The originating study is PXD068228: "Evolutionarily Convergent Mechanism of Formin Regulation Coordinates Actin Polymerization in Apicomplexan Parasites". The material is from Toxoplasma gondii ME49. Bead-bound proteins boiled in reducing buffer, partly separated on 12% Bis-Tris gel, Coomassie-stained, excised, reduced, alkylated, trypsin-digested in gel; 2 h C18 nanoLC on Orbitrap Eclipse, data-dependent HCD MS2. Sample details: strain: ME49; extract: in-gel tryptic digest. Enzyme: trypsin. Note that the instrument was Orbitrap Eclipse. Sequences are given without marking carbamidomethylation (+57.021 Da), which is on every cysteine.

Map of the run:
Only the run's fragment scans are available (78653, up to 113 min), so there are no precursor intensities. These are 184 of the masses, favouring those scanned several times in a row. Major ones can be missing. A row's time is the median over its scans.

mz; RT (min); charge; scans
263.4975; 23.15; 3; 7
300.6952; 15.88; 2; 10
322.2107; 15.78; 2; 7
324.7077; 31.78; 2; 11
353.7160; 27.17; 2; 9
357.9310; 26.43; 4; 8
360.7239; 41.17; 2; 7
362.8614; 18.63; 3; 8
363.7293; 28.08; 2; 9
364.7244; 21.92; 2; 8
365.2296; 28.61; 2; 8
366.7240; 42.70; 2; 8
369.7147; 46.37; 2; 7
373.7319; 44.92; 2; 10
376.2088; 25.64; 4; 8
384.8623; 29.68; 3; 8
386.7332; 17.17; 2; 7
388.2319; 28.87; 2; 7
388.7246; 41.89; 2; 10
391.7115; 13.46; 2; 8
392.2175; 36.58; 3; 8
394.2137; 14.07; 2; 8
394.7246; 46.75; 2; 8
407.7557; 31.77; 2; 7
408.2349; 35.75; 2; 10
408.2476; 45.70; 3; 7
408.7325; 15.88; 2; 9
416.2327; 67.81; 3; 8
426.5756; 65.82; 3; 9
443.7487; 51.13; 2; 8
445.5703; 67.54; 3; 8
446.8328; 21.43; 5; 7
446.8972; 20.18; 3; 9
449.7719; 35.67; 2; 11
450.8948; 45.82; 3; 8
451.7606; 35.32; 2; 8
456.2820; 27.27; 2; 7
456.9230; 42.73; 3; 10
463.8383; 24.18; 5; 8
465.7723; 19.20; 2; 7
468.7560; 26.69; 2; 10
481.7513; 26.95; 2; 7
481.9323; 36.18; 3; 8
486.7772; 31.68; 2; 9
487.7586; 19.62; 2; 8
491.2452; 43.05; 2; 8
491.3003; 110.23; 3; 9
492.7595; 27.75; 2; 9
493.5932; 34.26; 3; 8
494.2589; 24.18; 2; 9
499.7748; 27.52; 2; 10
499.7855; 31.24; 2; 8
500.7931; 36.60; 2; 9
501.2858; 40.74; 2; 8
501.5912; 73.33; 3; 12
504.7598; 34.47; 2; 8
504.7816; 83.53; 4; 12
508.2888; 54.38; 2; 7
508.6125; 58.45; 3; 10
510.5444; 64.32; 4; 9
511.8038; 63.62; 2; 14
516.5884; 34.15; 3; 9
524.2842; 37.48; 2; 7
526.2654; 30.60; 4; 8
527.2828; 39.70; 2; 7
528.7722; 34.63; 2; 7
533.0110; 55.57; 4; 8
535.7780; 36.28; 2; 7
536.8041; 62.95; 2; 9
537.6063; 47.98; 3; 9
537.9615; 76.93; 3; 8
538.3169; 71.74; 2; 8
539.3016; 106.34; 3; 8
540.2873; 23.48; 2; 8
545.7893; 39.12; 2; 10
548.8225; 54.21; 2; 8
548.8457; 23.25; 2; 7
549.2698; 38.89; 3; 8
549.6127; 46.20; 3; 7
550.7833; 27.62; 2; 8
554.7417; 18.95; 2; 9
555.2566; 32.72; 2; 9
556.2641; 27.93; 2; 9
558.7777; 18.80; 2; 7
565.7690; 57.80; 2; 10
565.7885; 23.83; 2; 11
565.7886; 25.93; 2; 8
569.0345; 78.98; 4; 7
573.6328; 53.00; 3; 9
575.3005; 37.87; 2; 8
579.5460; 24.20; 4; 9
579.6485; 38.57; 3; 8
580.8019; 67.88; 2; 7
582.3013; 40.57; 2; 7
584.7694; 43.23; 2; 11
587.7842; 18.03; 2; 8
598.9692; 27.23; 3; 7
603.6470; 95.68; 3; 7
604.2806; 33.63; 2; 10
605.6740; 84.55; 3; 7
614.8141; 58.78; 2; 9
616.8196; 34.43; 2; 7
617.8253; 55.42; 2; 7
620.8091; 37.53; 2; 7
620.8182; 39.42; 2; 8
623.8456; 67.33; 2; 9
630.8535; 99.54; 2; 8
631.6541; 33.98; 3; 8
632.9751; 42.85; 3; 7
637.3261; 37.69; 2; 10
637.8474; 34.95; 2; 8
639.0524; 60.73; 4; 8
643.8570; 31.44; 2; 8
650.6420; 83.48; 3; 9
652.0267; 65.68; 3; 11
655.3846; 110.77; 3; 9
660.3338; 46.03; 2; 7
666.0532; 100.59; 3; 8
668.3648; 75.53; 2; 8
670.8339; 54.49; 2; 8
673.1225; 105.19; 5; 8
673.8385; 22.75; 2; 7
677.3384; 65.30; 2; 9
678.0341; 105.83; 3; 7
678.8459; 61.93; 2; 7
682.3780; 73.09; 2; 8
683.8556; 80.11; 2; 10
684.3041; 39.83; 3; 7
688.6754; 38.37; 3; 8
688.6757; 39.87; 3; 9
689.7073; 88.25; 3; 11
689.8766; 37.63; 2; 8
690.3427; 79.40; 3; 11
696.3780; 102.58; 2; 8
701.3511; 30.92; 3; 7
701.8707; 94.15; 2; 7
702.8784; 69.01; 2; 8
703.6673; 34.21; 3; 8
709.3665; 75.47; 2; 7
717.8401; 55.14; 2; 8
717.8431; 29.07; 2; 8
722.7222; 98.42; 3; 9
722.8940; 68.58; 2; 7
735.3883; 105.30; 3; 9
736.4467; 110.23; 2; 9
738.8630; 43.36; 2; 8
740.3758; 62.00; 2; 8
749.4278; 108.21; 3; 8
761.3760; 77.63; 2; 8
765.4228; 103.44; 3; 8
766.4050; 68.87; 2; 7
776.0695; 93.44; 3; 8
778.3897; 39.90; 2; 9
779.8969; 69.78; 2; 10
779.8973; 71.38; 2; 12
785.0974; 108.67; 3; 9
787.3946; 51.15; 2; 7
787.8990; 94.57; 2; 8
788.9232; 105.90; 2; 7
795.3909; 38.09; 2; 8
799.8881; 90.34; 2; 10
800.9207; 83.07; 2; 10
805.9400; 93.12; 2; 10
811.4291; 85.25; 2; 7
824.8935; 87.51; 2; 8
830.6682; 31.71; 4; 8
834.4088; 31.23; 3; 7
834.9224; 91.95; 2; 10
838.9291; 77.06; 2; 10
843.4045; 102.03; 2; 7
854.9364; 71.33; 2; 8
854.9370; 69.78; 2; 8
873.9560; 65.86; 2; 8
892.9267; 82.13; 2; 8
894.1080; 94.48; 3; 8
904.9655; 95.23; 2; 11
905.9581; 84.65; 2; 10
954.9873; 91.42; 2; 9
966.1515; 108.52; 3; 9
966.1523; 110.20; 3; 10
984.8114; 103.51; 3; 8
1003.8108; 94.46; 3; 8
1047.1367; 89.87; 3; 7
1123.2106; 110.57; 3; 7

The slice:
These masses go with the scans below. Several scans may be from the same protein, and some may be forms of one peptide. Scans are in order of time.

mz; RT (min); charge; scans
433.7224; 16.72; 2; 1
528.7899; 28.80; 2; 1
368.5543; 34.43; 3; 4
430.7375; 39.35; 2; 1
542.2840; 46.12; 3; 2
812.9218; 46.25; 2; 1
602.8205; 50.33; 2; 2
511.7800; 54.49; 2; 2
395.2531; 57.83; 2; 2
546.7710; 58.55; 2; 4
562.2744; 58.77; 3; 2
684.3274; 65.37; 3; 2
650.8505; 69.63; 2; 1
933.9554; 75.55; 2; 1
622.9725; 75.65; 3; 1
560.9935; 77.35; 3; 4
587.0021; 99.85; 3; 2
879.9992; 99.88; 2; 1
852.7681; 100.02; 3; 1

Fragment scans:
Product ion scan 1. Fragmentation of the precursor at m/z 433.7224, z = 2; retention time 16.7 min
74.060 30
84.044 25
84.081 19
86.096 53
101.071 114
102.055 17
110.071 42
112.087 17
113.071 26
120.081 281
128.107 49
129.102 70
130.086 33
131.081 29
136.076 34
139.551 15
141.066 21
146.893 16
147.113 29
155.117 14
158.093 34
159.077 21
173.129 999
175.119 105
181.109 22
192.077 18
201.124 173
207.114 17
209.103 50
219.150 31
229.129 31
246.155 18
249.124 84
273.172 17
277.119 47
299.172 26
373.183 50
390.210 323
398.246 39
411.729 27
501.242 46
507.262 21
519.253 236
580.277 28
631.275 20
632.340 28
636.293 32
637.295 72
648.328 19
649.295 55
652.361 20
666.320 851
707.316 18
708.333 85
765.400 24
Ion assignments:
175.119 → y1
246.155 → y2
390.210 → y4
519.253 → y5
666.320 → y6
201.124 → b2
158.093 → y1-NH3
229.129 → y2-NH3
373.183 → y4-NH3
501.242 → y5-H2O
649.295 → y6-NH3
74.060 → a1
173.129 → a2
131.081 → internal SA-CO
141.066 → internal SA-H2O
159.077 → internal SA
249.124 → internal FE-CO
277.119 → internal FE
84.044 → immonium E-H2O
102.055 → immonium E
112.087 → immonium R-NH3
120.081 → immonium F
Rank 1: TVFEGSAR
P(correct): 99%

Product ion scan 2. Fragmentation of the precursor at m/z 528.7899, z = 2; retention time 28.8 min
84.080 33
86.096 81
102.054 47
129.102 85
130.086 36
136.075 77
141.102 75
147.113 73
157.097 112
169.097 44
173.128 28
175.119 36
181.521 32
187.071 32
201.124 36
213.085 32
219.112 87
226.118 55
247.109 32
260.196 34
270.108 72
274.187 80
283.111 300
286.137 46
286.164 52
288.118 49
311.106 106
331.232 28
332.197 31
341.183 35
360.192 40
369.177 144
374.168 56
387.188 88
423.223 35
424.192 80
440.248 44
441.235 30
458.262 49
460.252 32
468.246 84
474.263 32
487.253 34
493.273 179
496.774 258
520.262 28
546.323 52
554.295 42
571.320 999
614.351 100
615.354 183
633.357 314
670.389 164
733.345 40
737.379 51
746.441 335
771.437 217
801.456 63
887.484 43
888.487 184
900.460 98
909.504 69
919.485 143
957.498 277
Ion assignments:
175.119 → y1
274.187 → y2
474.263 → y4
571.320 → y5
286.164 → y5 2+
670.389 → y6
771.437 → y7
957.498 → y9
157.097 → b2
286.137 → b3
387.188 → b4
554.295 → y5-NH3
369.177 → b4-H2O
468.246 → b5-H2O
129.102 → a2
270.108 → internal GET-H2O
288.118 → internal GET
102.054 → immonium E
Rank 1: VGETVPAEVR
P(correct): 99%

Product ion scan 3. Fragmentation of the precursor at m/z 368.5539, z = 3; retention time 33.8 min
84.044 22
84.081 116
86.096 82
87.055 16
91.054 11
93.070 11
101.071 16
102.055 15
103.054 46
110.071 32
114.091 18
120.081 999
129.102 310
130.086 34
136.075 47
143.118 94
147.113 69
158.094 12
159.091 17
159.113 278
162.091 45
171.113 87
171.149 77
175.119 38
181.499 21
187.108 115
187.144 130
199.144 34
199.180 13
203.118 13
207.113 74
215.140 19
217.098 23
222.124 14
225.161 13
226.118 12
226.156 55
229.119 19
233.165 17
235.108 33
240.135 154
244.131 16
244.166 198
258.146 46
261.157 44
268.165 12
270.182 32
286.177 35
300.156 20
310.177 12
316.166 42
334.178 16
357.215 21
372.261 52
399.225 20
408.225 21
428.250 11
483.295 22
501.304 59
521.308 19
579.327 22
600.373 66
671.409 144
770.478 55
Ion assignments:
147.113 → y1
244.166 → y2
372.261 → y3
501.304 → y4
600.373 → y5
671.409 → y6
770.478 → y7
235.108 → b2
334.178 → b3
129.102 → y1-H2O
130.086 → y1-NH3
226.156 → y2-H2O
483.295 → y4-H2O
217.098 → b2-H2O
316.166 → b3-H2O
207.113 → a2
143.118 → internal VA-CO
159.113 → internal SV-CO
171.113 → internal VA
171.149 → internal VV-CO
187.108 → internal SV
199.144 → internal VV
229.119 → internal VE
240.135 → internal EK-H2O
258.146 → internal EK
268.165 → internal SVV-H2O
270.182 → internal VVA
286.177 → internal SVV
300.156 → internal AVE
357.215 → internal VEK
399.225 → internal VAVE
428.250 → internal AVEK
84.044 → immonium E-H2O
84.081 → immonium K-NH3
102.055 → immonium E
120.081 → immonium F
Rank 1: FSVVAVEKPK
P(correct): 99%

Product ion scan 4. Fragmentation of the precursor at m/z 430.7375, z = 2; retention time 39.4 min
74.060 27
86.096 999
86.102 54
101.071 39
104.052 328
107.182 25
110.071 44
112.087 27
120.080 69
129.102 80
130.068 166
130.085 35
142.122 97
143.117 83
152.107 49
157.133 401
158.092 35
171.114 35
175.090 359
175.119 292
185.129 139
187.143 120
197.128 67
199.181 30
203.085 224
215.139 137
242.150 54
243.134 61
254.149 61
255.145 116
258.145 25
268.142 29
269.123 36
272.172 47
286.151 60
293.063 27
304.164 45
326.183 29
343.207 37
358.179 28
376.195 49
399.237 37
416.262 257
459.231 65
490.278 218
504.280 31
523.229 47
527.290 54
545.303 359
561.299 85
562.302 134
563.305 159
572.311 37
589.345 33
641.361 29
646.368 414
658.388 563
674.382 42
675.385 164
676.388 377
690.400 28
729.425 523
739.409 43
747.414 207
Ion assignments:
175.119 → y1
416.262 → y3
545.303 → y4
658.388 → y5
729.425 → y6
203.085 → b2
158.092 → y1-NH3
286.151 → y2-NH3
399.237 → y3-NH3
527.290 → y4-H2O
641.361 → y5-NH3
175.090 → a2
157.133 → internal AL-CO
185.129 → internal AL
215.139 → internal LE-CO
242.150 → internal LQ
243.134 → internal LE
86.096 → immonium L/I
101.071 → immonium Q
104.052 → immonium M
112.087 → immonium R-NH3
Rank 1: MALELQR
P(correct): 99%

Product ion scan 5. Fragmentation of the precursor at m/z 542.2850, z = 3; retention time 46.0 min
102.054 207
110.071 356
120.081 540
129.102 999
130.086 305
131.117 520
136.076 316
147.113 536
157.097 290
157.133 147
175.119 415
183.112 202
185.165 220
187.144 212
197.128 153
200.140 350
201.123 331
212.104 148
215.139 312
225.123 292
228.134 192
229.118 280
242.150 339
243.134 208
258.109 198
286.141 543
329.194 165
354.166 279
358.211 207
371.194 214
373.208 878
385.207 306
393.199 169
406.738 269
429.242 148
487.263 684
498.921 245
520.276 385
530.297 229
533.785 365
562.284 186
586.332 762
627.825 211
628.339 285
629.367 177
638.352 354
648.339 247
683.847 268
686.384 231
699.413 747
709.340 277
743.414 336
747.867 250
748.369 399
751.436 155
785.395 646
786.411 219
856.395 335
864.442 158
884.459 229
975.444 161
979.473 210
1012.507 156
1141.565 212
Ion assignments:
147.113 → y1
373.208 → y3
520.276 → y4
648.339 → y5
785.395 → y6
393.199 → y6 2+
884.459 → y7
1012.507 → y8
1141.565 → y9
627.825 → y10 2+
242.150 → b2
371.194 → b3
129.102 → y1-H2O
130.086 → y1-NH3
562.284 → y9-H2O 2+
683.847 → y11-NH3 2+
747.867 → y12-NH3 2+
225.123 → b2-NH3
354.166 → b3-NH3
102.054 → immonium E
110.071 → immonium H
120.081 → immonium F
748.369 → y12-NH3 2+ M+1
Rank 1: LQELEQVHQFPEK
P(correct): 99%
Likely co-fragmented peptide: GVEVIVGTPGR (2+), giving b2 157.097, y1 175.119, b3 286.141, y3 329.194, b4 385.207, y5 487.263, y6 586.332, y7 699.413

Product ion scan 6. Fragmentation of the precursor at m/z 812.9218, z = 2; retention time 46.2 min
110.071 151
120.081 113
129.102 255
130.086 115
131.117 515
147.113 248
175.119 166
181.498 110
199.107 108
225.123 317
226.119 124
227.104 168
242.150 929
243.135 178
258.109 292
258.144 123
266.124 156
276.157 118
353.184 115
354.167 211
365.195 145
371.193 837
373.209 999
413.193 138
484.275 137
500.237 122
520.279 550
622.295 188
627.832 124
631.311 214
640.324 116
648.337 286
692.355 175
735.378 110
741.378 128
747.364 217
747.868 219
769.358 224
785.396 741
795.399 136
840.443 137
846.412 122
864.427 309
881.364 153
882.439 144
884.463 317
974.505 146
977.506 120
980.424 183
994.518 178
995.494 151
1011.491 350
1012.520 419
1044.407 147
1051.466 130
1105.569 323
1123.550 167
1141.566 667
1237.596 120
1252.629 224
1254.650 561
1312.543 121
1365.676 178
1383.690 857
The same neutral mass as scan 5, in a different charge state and at about the same time. The peaks in common include scan 5's y3, y4, y5, y6, y7, y8, y9 and y10 2+.
Ion assignments:
147.113 → y1
276.157 → y2
373.209 → y3
520.279 → y4
648.337 → y5
785.396 → y6
884.463 → y7
1012.520 → y8
1141.566 → y9
1254.650 → y10
627.832 → y10 2+
1383.690 → y11
692.355 → y11 2+
242.150 → b2
371.193 → b3
484.275 → b4
741.378 → b6
840.443 → b7
977.506 → b8
1105.569 → b9
1252.629 → b10
129.102 → y1-H2O
130.086 → y1-NH3
258.144 → y2-H2O
631.311 → y5-NH3
994.518 → y8-H2O
995.494 → y8-NH3
1123.550 → y9-H2O
1365.676 → y11-H2O
747.364 → y12-H2O 2+
747.868 → y12-NH3 2+
225.123 → b2-NH3
353.184 → b3-H2O
354.167 → b3-NH3
199.107 → internal PE-CO
227.104 → internal PE
243.135 → internal EL
258.109 → internal QE
266.124 → internal HQ
365.195 → internal QVH
413.193 → internal HQF
500.237 → internal QELE
110.071 → immonium H
120.081 → immonium F
Rank 1: LQELEQVHQFPEK
P(correct): 99%

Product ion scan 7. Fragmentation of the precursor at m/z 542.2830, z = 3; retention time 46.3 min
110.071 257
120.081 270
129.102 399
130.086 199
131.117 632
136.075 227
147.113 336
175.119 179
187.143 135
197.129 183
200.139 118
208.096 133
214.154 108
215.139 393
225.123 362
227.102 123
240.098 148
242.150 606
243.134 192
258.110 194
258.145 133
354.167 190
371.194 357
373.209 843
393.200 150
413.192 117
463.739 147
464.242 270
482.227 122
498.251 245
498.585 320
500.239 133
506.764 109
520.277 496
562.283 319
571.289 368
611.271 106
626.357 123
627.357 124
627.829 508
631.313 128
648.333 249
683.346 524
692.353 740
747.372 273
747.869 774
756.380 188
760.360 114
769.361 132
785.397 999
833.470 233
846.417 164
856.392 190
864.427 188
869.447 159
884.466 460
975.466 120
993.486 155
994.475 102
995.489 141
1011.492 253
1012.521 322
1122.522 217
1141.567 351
The same neutral mass as scan 6, in a different charge state and at about the same time. The peaks in common include scan 6's y4, y5, y6, y7, y8, y9, y10 2+ and y11 2+.
Ion assignments:
147.113 → y1
373.209 → y3
520.277 → y4
648.333 → y5
785.397 → y6
393.200 → y6 2+
884.466 → y7
1012.521 → y8
506.764 → y8 2+
1141.567 → y9
571.289 → y9 2+
627.829 → y10 2+
692.353 → y11 2+
756.380 → y12 2+
242.150 → b2
371.194 → b3
129.102 → y1-H2O
130.086 → y1-NH3
258.145 → y2-H2O
631.313 → y5-NH3
995.489 → y8-NH3
498.251 → y8-NH3 2+
562.283 → y9-H2O 2+
683.346 → y11-H2O 2+
747.372 → y12-H2O 2+
747.869 → y12-NH3 2+
225.123 → b2-NH3
354.167 → b3-NH3
214.154 → a2
215.139 → internal EL-CO
227.102 → internal PE
240.098 → internal QE-H2O
243.134 → internal EL
258.110 → internal QE
413.192 → internal HQF
500.239 → internal QELE
110.071 → immonium H
120.081 → immonium F
Rank 1: LQELEQVHQFPEK
P(correct): 99%

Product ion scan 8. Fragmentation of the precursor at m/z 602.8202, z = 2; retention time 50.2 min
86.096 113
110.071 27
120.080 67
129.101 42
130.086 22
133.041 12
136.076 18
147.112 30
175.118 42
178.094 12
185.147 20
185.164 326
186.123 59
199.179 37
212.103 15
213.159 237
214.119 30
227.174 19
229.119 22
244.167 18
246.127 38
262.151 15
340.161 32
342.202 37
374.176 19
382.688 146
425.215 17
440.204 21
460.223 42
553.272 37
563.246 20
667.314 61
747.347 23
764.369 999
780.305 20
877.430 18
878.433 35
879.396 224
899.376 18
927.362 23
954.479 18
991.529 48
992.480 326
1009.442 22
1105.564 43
Ion assignments:
175.118 → y1
262.151 → y2
425.215 → y3
553.272 → y4
667.314 → y5
764.369 → y6
382.688 → y6 2+
879.396 → y7
440.204 → y7 2+
992.480 → y8
1105.564 → y9
213.159 → b2
747.347 → y6-NH3
374.176 → y6-NH3 2+
185.164 → a2
199.179 → internal LL-CO
212.103 → internal PN
227.174 → internal LL
229.119 → internal LD
340.161 → internal PNQ
342.202 → internal LLD
86.096 → immonium L/I
136.076 → immonium Y
Rank 1: VLLDPNQYSR
P(correct): 99%

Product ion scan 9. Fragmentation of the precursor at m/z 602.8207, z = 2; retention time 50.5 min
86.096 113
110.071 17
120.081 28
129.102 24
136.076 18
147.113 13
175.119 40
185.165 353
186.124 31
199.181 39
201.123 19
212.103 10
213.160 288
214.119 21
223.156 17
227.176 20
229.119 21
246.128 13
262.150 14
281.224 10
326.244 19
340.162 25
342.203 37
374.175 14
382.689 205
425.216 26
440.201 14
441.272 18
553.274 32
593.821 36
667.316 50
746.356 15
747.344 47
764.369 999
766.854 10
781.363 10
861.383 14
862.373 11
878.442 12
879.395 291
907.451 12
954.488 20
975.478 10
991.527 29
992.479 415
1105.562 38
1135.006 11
Same precursor as scan 8 and at about the same time. Shared peaks include that scan's y4, y5, y6, y6 2+, y7, y7 2+, y8 and y9.
Ion assignments:
175.119 → y1
262.150 → y2
425.216 → y3
553.274 → y4
667.316 → y5
764.369 → y6
382.689 → y6 2+
879.395 → y7
440.201 → y7 2+
992.479 → y8
1105.562 → y9
213.160 → b2
326.244 → b3
441.272 → b4
746.356 → y6-H2O
747.344 → y6-NH3
374.175 → y6-NH3 2+
861.383 → y7-H2O
862.373 → y7-NH3
185.165 → a2
593.821 → p-H2O 2+
199.181 → internal LL-CO
201.123 → internal LD-CO
212.103 → internal PN
227.176 → internal LL
229.119 → internal LD
340.162 → internal PNQ
342.203 → internal LLD
86.096 → immonium L/I
136.076 → immonium Y
Rank 1: VLLDPNQYSR
P(correct): 99%

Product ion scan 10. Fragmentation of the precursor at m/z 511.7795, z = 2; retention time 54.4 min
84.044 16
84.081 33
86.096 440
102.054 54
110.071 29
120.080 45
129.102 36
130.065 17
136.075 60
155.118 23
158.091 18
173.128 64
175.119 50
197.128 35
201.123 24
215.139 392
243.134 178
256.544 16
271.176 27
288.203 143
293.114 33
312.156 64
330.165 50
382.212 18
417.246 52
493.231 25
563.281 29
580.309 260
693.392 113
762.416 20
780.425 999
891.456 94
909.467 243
Ion assignments:
175.119 → y1
288.203 → y2
417.246 → y3
580.309 → y4
693.392 → y5
780.425 → y6
909.467 → y7
243.134 → b2
330.165 → b3
158.091 → y1-NH3
271.176 → y2-NH3
563.281 → y4-NH3
762.416 → y6-H2O
891.456 → y7-H2O
312.156 → b3-H2O
215.139 → a2
173.128 → internal SI-CO
201.123 → internal SI
293.114 → internal YE
493.231 → internal ESIY
84.044 → immonium E-H2O
86.096 → immonium L/I
102.054 → immonium E
136.075 → immonium Y
Rank 1: LESIYEIR
P(correct): 99%

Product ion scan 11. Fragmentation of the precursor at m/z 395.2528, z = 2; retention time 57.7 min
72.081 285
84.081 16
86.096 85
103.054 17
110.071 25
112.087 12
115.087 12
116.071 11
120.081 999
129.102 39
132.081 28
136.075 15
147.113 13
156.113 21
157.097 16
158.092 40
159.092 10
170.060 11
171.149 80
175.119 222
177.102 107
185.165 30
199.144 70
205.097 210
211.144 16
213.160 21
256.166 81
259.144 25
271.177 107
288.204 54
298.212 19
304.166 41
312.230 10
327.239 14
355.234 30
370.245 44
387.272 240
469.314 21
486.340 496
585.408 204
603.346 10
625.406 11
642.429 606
Ion assignments:
175.119 → y1
288.204 → y2
387.272 → y3
486.340 → y4
585.408 → y5
642.429 → y6
205.097 → b2
304.166 → b3
158.092 → y1-NH3
271.177 → y2-NH3
370.245 → y3-NH3
469.314 → y4-NH3
625.406 → y6-NH3
177.102 → a2
129.102 → internal GV-CO
157.097 → internal GV
171.149 → internal VV-CO
185.165 → internal VL-CO
199.144 → internal VV
213.160 → internal VL
256.166 → internal GVV
298.212 → internal VVV
312.230 → internal VVL
355.234 → internal GVVV
72.081 → immonium V
86.096 → immonium L/I
112.087 → immonium R-NH3
120.081 → immonium F
Rank 1: FGVVVLR
P(correct): 99%

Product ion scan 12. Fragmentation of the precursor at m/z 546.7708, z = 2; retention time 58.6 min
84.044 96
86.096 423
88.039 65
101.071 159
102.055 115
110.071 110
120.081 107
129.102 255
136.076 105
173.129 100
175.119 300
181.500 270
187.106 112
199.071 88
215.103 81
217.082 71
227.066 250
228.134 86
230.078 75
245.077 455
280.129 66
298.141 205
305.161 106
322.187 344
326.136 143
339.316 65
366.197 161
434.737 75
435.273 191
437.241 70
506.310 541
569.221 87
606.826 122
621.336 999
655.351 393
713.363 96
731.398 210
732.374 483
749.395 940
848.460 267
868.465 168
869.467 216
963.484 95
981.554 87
Ion assignments:
175.119 → y1
322.187 → y2
435.273 → y3
506.310 → y4
621.336 → y5
749.395 → y6
848.460 → y7
963.484 → y8
245.077 → b2
305.161 → y2-NH3
732.374 → y6-NH3
366.197 → y6-H2O 2+
227.066 → b2-H2O
326.136 → b3-H2O
569.221 → b5-H2O
102.055 → a1
217.082 → a2
187.106 → internal DV-CO
215.103 → internal DV
228.134 → internal VQ
84.044 → immonium E-H2O
86.096 → immonium L/I
88.039 → immonium D
101.071 → immonium Q
120.081 → immonium F
Rank 1: EDVQDAIFR
P(correct): 99%

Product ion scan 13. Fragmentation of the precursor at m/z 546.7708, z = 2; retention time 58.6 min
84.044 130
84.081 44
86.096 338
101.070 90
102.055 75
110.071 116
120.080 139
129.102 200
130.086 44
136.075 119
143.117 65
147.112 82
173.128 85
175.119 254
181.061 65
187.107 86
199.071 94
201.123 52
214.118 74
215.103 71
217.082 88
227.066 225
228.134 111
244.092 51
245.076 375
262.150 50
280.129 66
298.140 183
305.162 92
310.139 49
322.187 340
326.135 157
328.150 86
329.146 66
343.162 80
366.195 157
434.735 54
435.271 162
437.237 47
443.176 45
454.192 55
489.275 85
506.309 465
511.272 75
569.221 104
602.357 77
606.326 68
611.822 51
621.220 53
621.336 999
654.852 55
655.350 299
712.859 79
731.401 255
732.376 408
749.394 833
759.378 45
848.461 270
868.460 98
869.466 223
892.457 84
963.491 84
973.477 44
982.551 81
The same precursor as scan 12 and at about the same time. The peaks in common include scan 12's y1, y2, y3, y4, y5, y6, y7 and y8.
Ion assignments:
175.119 → y1
322.187 → y2
435.271 → y3
506.309 → y4
621.336 → y5
749.394 → y6
848.461 → y7
963.491 → y8
245.076 → b2
305.162 → y2-NH3
366.195 → y6-H2O 2+
227.066 → b2-H2O
326.135 → b3-H2O
454.192 → b4-H2O
569.221 → b5-H2O
102.055 → a1
217.082 → a2
187.107 → internal DV-CO
215.103 → internal DV
228.134 → internal VQ
244.092 → internal QD
343.162 → internal DVQ
84.044 → immonium E-H2O
86.096 → immonium L/I
101.070 → immonium Q
120.080 → immonium F
Rank 1: EDVQDAIFR
P(correct): 99%
Likely co-fragmented peptide: GGVDPTEIHEIVQSR (3+), giving b3 214.118, y2 262.150, b4 329.146, y4 489.275, y5 602.357, y6 731.401, y7 868.460

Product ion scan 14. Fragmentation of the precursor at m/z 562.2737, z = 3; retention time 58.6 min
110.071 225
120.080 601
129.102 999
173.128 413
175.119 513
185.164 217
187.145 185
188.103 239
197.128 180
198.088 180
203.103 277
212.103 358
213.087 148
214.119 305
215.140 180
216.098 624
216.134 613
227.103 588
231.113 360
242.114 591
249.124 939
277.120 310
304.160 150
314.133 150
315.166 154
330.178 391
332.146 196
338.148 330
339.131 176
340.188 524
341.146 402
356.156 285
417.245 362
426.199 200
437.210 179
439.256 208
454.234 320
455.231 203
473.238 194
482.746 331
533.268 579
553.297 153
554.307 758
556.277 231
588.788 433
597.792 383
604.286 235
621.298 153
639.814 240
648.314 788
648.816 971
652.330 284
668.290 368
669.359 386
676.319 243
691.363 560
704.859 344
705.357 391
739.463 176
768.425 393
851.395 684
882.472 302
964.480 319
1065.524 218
Ion assignments:
175.119 → y1
304.160 → y2
417.245 → y3
554.307 → y4
691.363 → y5
851.395 → y6
426.199 → y6 2+
964.480 → y7
482.746 → y7 2+
1065.524 → y8
533.268 → y8 2+
597.792 → y9 2+
648.314 → y10 2+
704.859 → y11 2+
277.120 → b2
588.788 → y9-H2O 2+
473.238 → b4-H2O
249.124 → a2
556.277 → p-H2O 3+
314.133 → internal TET-H2O
332.146 → internal TET
110.071 → immonium H
120.080 → immonium F
648.816 → y10 2+ M+1
705.357 → y11 2+ M+1
Rank 1: EFLTETLCHHLER
P(correct): 99%

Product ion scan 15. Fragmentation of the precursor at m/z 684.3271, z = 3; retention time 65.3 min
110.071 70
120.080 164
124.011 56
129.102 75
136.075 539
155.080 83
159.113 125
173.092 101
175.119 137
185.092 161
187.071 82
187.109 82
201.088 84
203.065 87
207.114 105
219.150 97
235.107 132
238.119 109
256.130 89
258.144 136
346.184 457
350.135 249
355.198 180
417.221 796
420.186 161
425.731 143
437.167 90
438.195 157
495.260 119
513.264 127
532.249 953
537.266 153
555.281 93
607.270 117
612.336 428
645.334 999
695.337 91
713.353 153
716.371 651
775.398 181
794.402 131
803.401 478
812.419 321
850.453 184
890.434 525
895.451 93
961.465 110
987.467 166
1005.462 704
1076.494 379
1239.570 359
Ion assignments:
175.119 → y1
346.184 → y4
417.221 → y5
532.249 → y6
645.334 → y7
716.371 → y8
803.401 → y9
890.434 → y10
1005.462 → y11
1076.494 → y12
1239.570 → y13
961.465 → y21 2+
201.088 → b2
555.281 → b6
713.353 → b8
812.419 → b9
438.195 → b5-H2O
537.266 → b6-H2O
695.337 → b8-H2O
794.402 → b9-H2O
173.092 → a2
185.092 → internal PS
187.071 → internal AD
203.065 → internal DS
207.114 → internal YA-CO
235.107 → internal YA
238.119 → internal APS-H2O
256.130 → internal APS
258.144 → internal SAV
350.135 → internal YAD
355.198 → internal PSAV
437.167 → internal YADS
513.264 → internal PSAVTG
136.075 → immonium Y
Rank 1: EAPSAVTGVYADSSALDAGGGR
P(correct): 99%

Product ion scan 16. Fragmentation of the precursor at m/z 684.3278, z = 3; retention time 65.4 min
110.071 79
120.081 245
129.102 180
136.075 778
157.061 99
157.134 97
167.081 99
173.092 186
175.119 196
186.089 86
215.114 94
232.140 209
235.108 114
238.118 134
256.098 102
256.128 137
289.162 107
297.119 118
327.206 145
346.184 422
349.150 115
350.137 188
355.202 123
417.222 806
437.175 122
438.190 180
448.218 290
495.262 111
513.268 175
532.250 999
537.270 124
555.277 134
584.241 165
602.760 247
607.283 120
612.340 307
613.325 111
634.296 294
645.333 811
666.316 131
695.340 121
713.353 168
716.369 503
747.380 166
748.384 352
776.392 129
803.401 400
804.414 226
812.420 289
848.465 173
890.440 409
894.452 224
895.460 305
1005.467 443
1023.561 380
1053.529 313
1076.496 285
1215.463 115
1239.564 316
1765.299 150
Same precursor as scan 15 and at about the same time. Shared peaks include that scan's y6, y7, y8, y9, y10, y11, y12 and y13.
Ion assignments:
175.119 → y1
232.140 → y2
289.162 → y3
346.184 → y4
417.222 → y5
532.250 → y6
645.333 → y7
716.369 → y8
803.401 → y9
890.440 → y10
1005.467 → y11
1076.496 → y12
1239.564 → y13
555.277 → b6
713.353 → b8
812.420 → b9
215.114 → y2-NH3
438.190 → b5-H2O
537.270 → b6-H2O
695.340 → b8-H2O
173.092 → a2
186.089 → internal AGG
235.108 → internal YA
238.118 → internal APS-H2O
256.128 → internal APS
350.137 → internal YAD
513.268 → internal PSAVTG
136.075 → immonium Y
Rank 1: EAPSAVTGVYADSSALDAGGGR
P(correct): 99%
Likely co-fragmented peptide: EGQGTFLWTDGR (2+), giving y4 448.218, y5 634.296, y6 747.380, y7 894.452

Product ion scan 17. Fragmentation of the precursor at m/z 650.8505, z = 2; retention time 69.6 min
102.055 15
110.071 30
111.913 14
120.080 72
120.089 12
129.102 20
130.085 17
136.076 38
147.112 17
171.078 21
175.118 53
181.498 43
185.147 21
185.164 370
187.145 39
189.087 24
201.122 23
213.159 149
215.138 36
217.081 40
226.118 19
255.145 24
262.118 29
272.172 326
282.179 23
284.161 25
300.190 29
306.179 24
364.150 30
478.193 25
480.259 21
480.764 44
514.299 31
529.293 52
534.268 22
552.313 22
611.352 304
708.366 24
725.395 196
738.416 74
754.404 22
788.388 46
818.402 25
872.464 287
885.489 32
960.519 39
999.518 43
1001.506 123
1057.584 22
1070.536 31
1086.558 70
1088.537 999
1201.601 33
Ion assignments:
175.118 → y1
272.172 → y2
514.299 → y4
611.352 → y5
306.179 → y5 2+
725.395 → y6
872.464 → y7
1001.506 → y8
1088.537 → y9
213.159 → b2
300.190 → b3
255.145 → y2-NH3
708.366 → y6-NH3
1070.536 → y9-H2O
282.179 → b3-H2O
185.164 → a2
189.087 → internal SE-CO
201.122 → internal IS
217.081 → internal SE
262.118 → internal FN
364.150 → internal SEF
478.193 → internal SEFN
102.055 → immonium E
120.080 → immonium F
Rank 1: VISEFNPLEPR
P(correct): 99%

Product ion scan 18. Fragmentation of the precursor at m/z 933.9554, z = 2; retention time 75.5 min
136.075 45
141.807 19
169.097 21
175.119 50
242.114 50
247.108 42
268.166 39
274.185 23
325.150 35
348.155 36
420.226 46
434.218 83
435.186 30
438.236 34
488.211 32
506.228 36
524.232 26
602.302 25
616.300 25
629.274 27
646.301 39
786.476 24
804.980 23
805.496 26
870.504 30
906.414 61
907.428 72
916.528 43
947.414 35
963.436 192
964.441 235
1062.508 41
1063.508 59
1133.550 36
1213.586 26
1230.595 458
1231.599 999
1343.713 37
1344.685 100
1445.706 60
Ion assignments:
175.119 → y1
274.185 → y2
434.218 → y3
646.301 → y5
906.414 → y7
963.436 → y8
1062.508 → y9
1133.550 → y10
1230.595 → y11
524.232 → b5
629.274 → y5-NH3
1213.586 → y11-NH3
242.114 → b3-H2O
506.228 → b5-H2O
268.166 → internal PAV
136.075 → immonium Y
Rank 1: ASTYTLPAVGPYPDCVR
P(correct): 99%

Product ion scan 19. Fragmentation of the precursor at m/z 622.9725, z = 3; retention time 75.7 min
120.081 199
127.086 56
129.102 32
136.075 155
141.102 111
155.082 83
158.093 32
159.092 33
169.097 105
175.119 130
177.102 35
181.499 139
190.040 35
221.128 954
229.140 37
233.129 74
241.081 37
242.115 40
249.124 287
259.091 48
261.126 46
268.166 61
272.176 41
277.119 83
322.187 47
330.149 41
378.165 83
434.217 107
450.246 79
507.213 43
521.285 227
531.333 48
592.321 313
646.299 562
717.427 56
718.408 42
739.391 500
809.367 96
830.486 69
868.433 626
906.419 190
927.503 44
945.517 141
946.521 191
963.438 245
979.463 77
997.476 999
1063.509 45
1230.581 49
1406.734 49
Same neutral mass as scan 18, at another charge and at about the same time. Shared peaks include scan 18's y1, y3, y5, y7, y8 and y11.
Ion assignments:
175.119 → y1
434.217 → y3
646.299 → y5
809.367 → y6
906.419 → y7
963.438 → y8
1230.581 → y11
158.093 → y1-NH3
242.115 → b3-H2O
268.166 → internal PAV
136.075 → immonium Y
Rank 1: ASTYTLPAVGPYPDCVR
P(correct): 90%
Likely co-fragmented peptide: TFEEFAAQFR (2+), giving b2 249.124, y2 322.187, b3 378.165, y3 450.246, b4 507.213, y4 521.285, y5 592.321, y6 739.391, y7 868.433, y8 997.476

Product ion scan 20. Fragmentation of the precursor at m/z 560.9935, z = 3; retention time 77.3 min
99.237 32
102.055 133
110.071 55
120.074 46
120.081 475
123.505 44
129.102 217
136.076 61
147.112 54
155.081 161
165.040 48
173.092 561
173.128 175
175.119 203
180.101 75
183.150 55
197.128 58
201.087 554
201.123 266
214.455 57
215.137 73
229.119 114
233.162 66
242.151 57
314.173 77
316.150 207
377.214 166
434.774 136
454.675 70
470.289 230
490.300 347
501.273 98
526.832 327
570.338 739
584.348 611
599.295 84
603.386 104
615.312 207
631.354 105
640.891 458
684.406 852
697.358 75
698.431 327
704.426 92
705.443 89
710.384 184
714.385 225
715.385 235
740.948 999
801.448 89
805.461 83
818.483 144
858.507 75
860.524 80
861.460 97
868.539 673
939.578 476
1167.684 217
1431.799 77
Ion assignments:
175.119 → y1
570.338 → y5
698.431 → y6
868.539 → y8
434.774 → y8 2+
939.578 → y9
470.289 → y9 2+
526.832 → y10 2+
1167.684 → y11
584.348 → y11 2+
640.891 → y12 2+
684.406 → y13 2+
740.948 → y14 2+
805.461 → y15 2+
201.087 → b2
314.173 → b3
173.092 → a2
173.128 → internal LS-CO
201.123 → internal LS
229.119 → internal ID
242.151 → internal LAG
316.150 → internal SID
102.055 → immonium E
Rank 1: AELSIDLAGLKPQVAR
P(correct): 99%

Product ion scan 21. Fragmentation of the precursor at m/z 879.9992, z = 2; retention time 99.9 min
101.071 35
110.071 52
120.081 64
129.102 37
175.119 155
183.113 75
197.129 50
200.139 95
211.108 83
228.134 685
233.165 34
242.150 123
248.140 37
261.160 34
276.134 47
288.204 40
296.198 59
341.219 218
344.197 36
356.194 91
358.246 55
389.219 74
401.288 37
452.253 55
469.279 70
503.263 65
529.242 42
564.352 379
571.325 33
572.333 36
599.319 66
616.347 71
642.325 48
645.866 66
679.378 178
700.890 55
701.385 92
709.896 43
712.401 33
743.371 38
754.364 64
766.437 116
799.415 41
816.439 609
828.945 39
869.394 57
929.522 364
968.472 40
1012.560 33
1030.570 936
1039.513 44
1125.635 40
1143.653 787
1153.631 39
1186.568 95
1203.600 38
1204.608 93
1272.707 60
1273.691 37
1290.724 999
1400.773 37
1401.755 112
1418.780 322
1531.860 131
Ion assignments:
175.119 → y1
288.204 → y2
401.288 → y3
564.352 → y4
679.378 → y5
816.439 → y6
929.522 → y7
1030.570 → y8
1143.653 → y9
572.333 → y9 2+
1290.724 → y10
645.866 → y10 2+
1418.780 → y11
709.896 → y11 2+
1531.860 → y12
766.437 → y12 2+
228.134 → b2
341.219 → b3
469.279 → b4
616.347 → b5
799.415 → y6-NH3
1012.560 → y8-H2O
1125.635 → y9-H2O
1272.707 → y10-H2O
1273.691 → y10-NH3
1400.773 → y11-H2O
1401.755 → y11-NH3
700.890 → y11-H2O 2+
701.385 → y11-NH3 2+
211.108 → b2-NH3
452.253 → b4-NH3
599.319 → b5-NH3
712.401 → b6-NH3
200.139 → a2
233.165 → internal FL-CO
242.150 → internal LQ
248.140 → internal QF-CO
261.160 → internal FL
276.134 → internal QF
356.194 → internal NLQ
389.219 → internal LQF
503.263 → internal NLQF
529.242 → internal IHDY
101.071 → immonium Q
110.071 → immonium H
120.081 → immonium F
Rank 1: LNLQFLTIHDYLLR
P(correct): 99%

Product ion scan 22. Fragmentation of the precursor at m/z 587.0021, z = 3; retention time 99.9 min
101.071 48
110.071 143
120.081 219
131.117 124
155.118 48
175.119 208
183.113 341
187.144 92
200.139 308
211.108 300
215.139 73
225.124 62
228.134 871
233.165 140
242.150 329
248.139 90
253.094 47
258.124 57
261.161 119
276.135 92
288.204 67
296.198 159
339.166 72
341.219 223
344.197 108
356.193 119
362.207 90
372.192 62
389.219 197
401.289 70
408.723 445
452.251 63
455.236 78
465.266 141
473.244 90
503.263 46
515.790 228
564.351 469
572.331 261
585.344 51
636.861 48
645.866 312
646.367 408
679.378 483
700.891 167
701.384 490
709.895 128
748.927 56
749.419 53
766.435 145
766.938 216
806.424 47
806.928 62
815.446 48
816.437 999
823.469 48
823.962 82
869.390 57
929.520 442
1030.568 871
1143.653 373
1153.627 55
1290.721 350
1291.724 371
The same neutral mass as scan 21, in a different charge state and at about the same time. Shared peaks include that scan's y7, y8, y9, y9 2+, y10, y10 2+, y11 2+ and y12 2+.
Ion assignments:
175.119 → y1
288.204 → y2
401.289 → y3
564.351 → y4
679.378 → y5
816.437 → y6
408.723 → y6 2+
929.520 → y7
465.266 → y7 2+
1030.568 → y8
515.790 → y8 2+
1143.653 → y9
572.331 → y9 2+
1290.721 → y10
645.866 → y10 2+
709.895 → y11 2+
766.435 → y12 2+
228.134 → b2
341.219 → b3
636.861 → y10-H2O 2+
700.891 → y11-H2O 2+
701.384 → y11-NH3 2+
211.108 → b2-NH3
452.251 → b4-NH3
200.139 → a2
187.144 → internal LT-CO
215.139 → internal LT
233.165 → internal FL-CO
242.150 → internal LQ
248.139 → internal QF-CO
253.094 → internal HD
261.161 → internal FL
276.135 → internal QF
344.197 → internal FLT-H2O
356.193 → internal NLQ
362.207 → internal FLT
389.219 → internal LQF
503.263 → internal NLQF
101.071 → immonium Q
110.071 → immonium H
120.081 → immonium F
646.367 → y10 2+ M+1
766.938 → y12 2+ M+1
1291.724 → y10 M+1
Rank 1: LNLQFLTIHDYLLR
P(correct): 99%

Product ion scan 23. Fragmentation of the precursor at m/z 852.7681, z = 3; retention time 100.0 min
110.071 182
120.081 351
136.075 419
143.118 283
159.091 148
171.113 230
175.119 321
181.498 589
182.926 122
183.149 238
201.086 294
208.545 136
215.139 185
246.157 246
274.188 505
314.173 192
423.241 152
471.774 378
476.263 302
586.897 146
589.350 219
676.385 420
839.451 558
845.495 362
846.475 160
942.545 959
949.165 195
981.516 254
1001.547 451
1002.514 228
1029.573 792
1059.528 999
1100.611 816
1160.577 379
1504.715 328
Ion assignments:
175.119 → y1
274.188 → y2
845.495 → y7
423.241 → y7 2+
942.545 → y8
471.774 → y8 2+
1029.573 → y9
1100.611 → y10
201.086 → b2
314.173 → b3
143.118 → internal VA-CO
171.113 → internal VA
120.081 → immonium F
Rank 1: EALAEAELETEGNVASPPFVLDVR
P(correct): 90%

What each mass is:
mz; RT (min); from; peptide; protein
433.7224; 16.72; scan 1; TVFEGSAR; Aquarius, putative (S8G2P7)
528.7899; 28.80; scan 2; VGETVPAEVR; Aquarius, putative (S8G2P7)
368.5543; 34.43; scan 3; FSVVAVEKPK; Aquarius, putative (S8G2P7)
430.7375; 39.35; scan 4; MALELQR; Aquarius, putative (S8G2P7)
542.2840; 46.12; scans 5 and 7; LQELEQVHQFPEK; Aquarius, putative (S8G2P7)
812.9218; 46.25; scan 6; LQELEQVHQFPEK; Aquarius, putative (S8G2P7)
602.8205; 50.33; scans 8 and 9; VLLDPNQYSR; Aquarius, putative (S8G2P7)
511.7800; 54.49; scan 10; LESIYEIR; Aquarius, putative (S8G2P7)
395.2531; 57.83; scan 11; FGVVVLR; Aquarius, putative (S8G2P7)
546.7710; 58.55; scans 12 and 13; EDVQDAIFR; Aquarius, putative (S8G2P7)
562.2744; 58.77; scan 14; EFLTETLCHHLER; Aquarius, putative (S8G2P7)
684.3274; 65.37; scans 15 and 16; EAPSAVTGVYADSSALDAGGGR; Aquarius, putative (S8G2P7)
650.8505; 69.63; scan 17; VISEFNPLEPR; Aquarius, putative (S8G2P7)
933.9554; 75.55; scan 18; ASTYTLPAVGPYPDCVR; Aquarius, putative (S8G2P7)
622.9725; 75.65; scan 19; ASTYTLPAVGPYPDCVR; Aquarius, putative (S8G2P7)
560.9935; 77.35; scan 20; AELSIDLAGLKPQVAR; Aquarius, putative (S8G2P7)
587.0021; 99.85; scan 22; LNLQFLTIHDYLLR; Aquarius, putative (S8G2P7)
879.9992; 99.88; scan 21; LNLQFLTIHDYLLR; Aquarius, putative (S8G2P7)
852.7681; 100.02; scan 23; EALAEAELETEGNVASPPFVLDVR; Aquarius, putative (S8G2P7)

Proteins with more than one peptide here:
- Scans 1, 2, 3, 4, 5, 6, 7, 8, 9, 10, 11, 12, 13, 14, 15, 16, 17, 18, 19, 20, 21, 22 and 23: 16 peptides of Aquarius, putative (TGME49_314410, S8G2P7). These scans cover residues 776-788, 830-843, 850-866, 873-945, 972-991, 1005-1015, 1026-1035, 1127-1150 and 1170-1186 of its 2250 residues.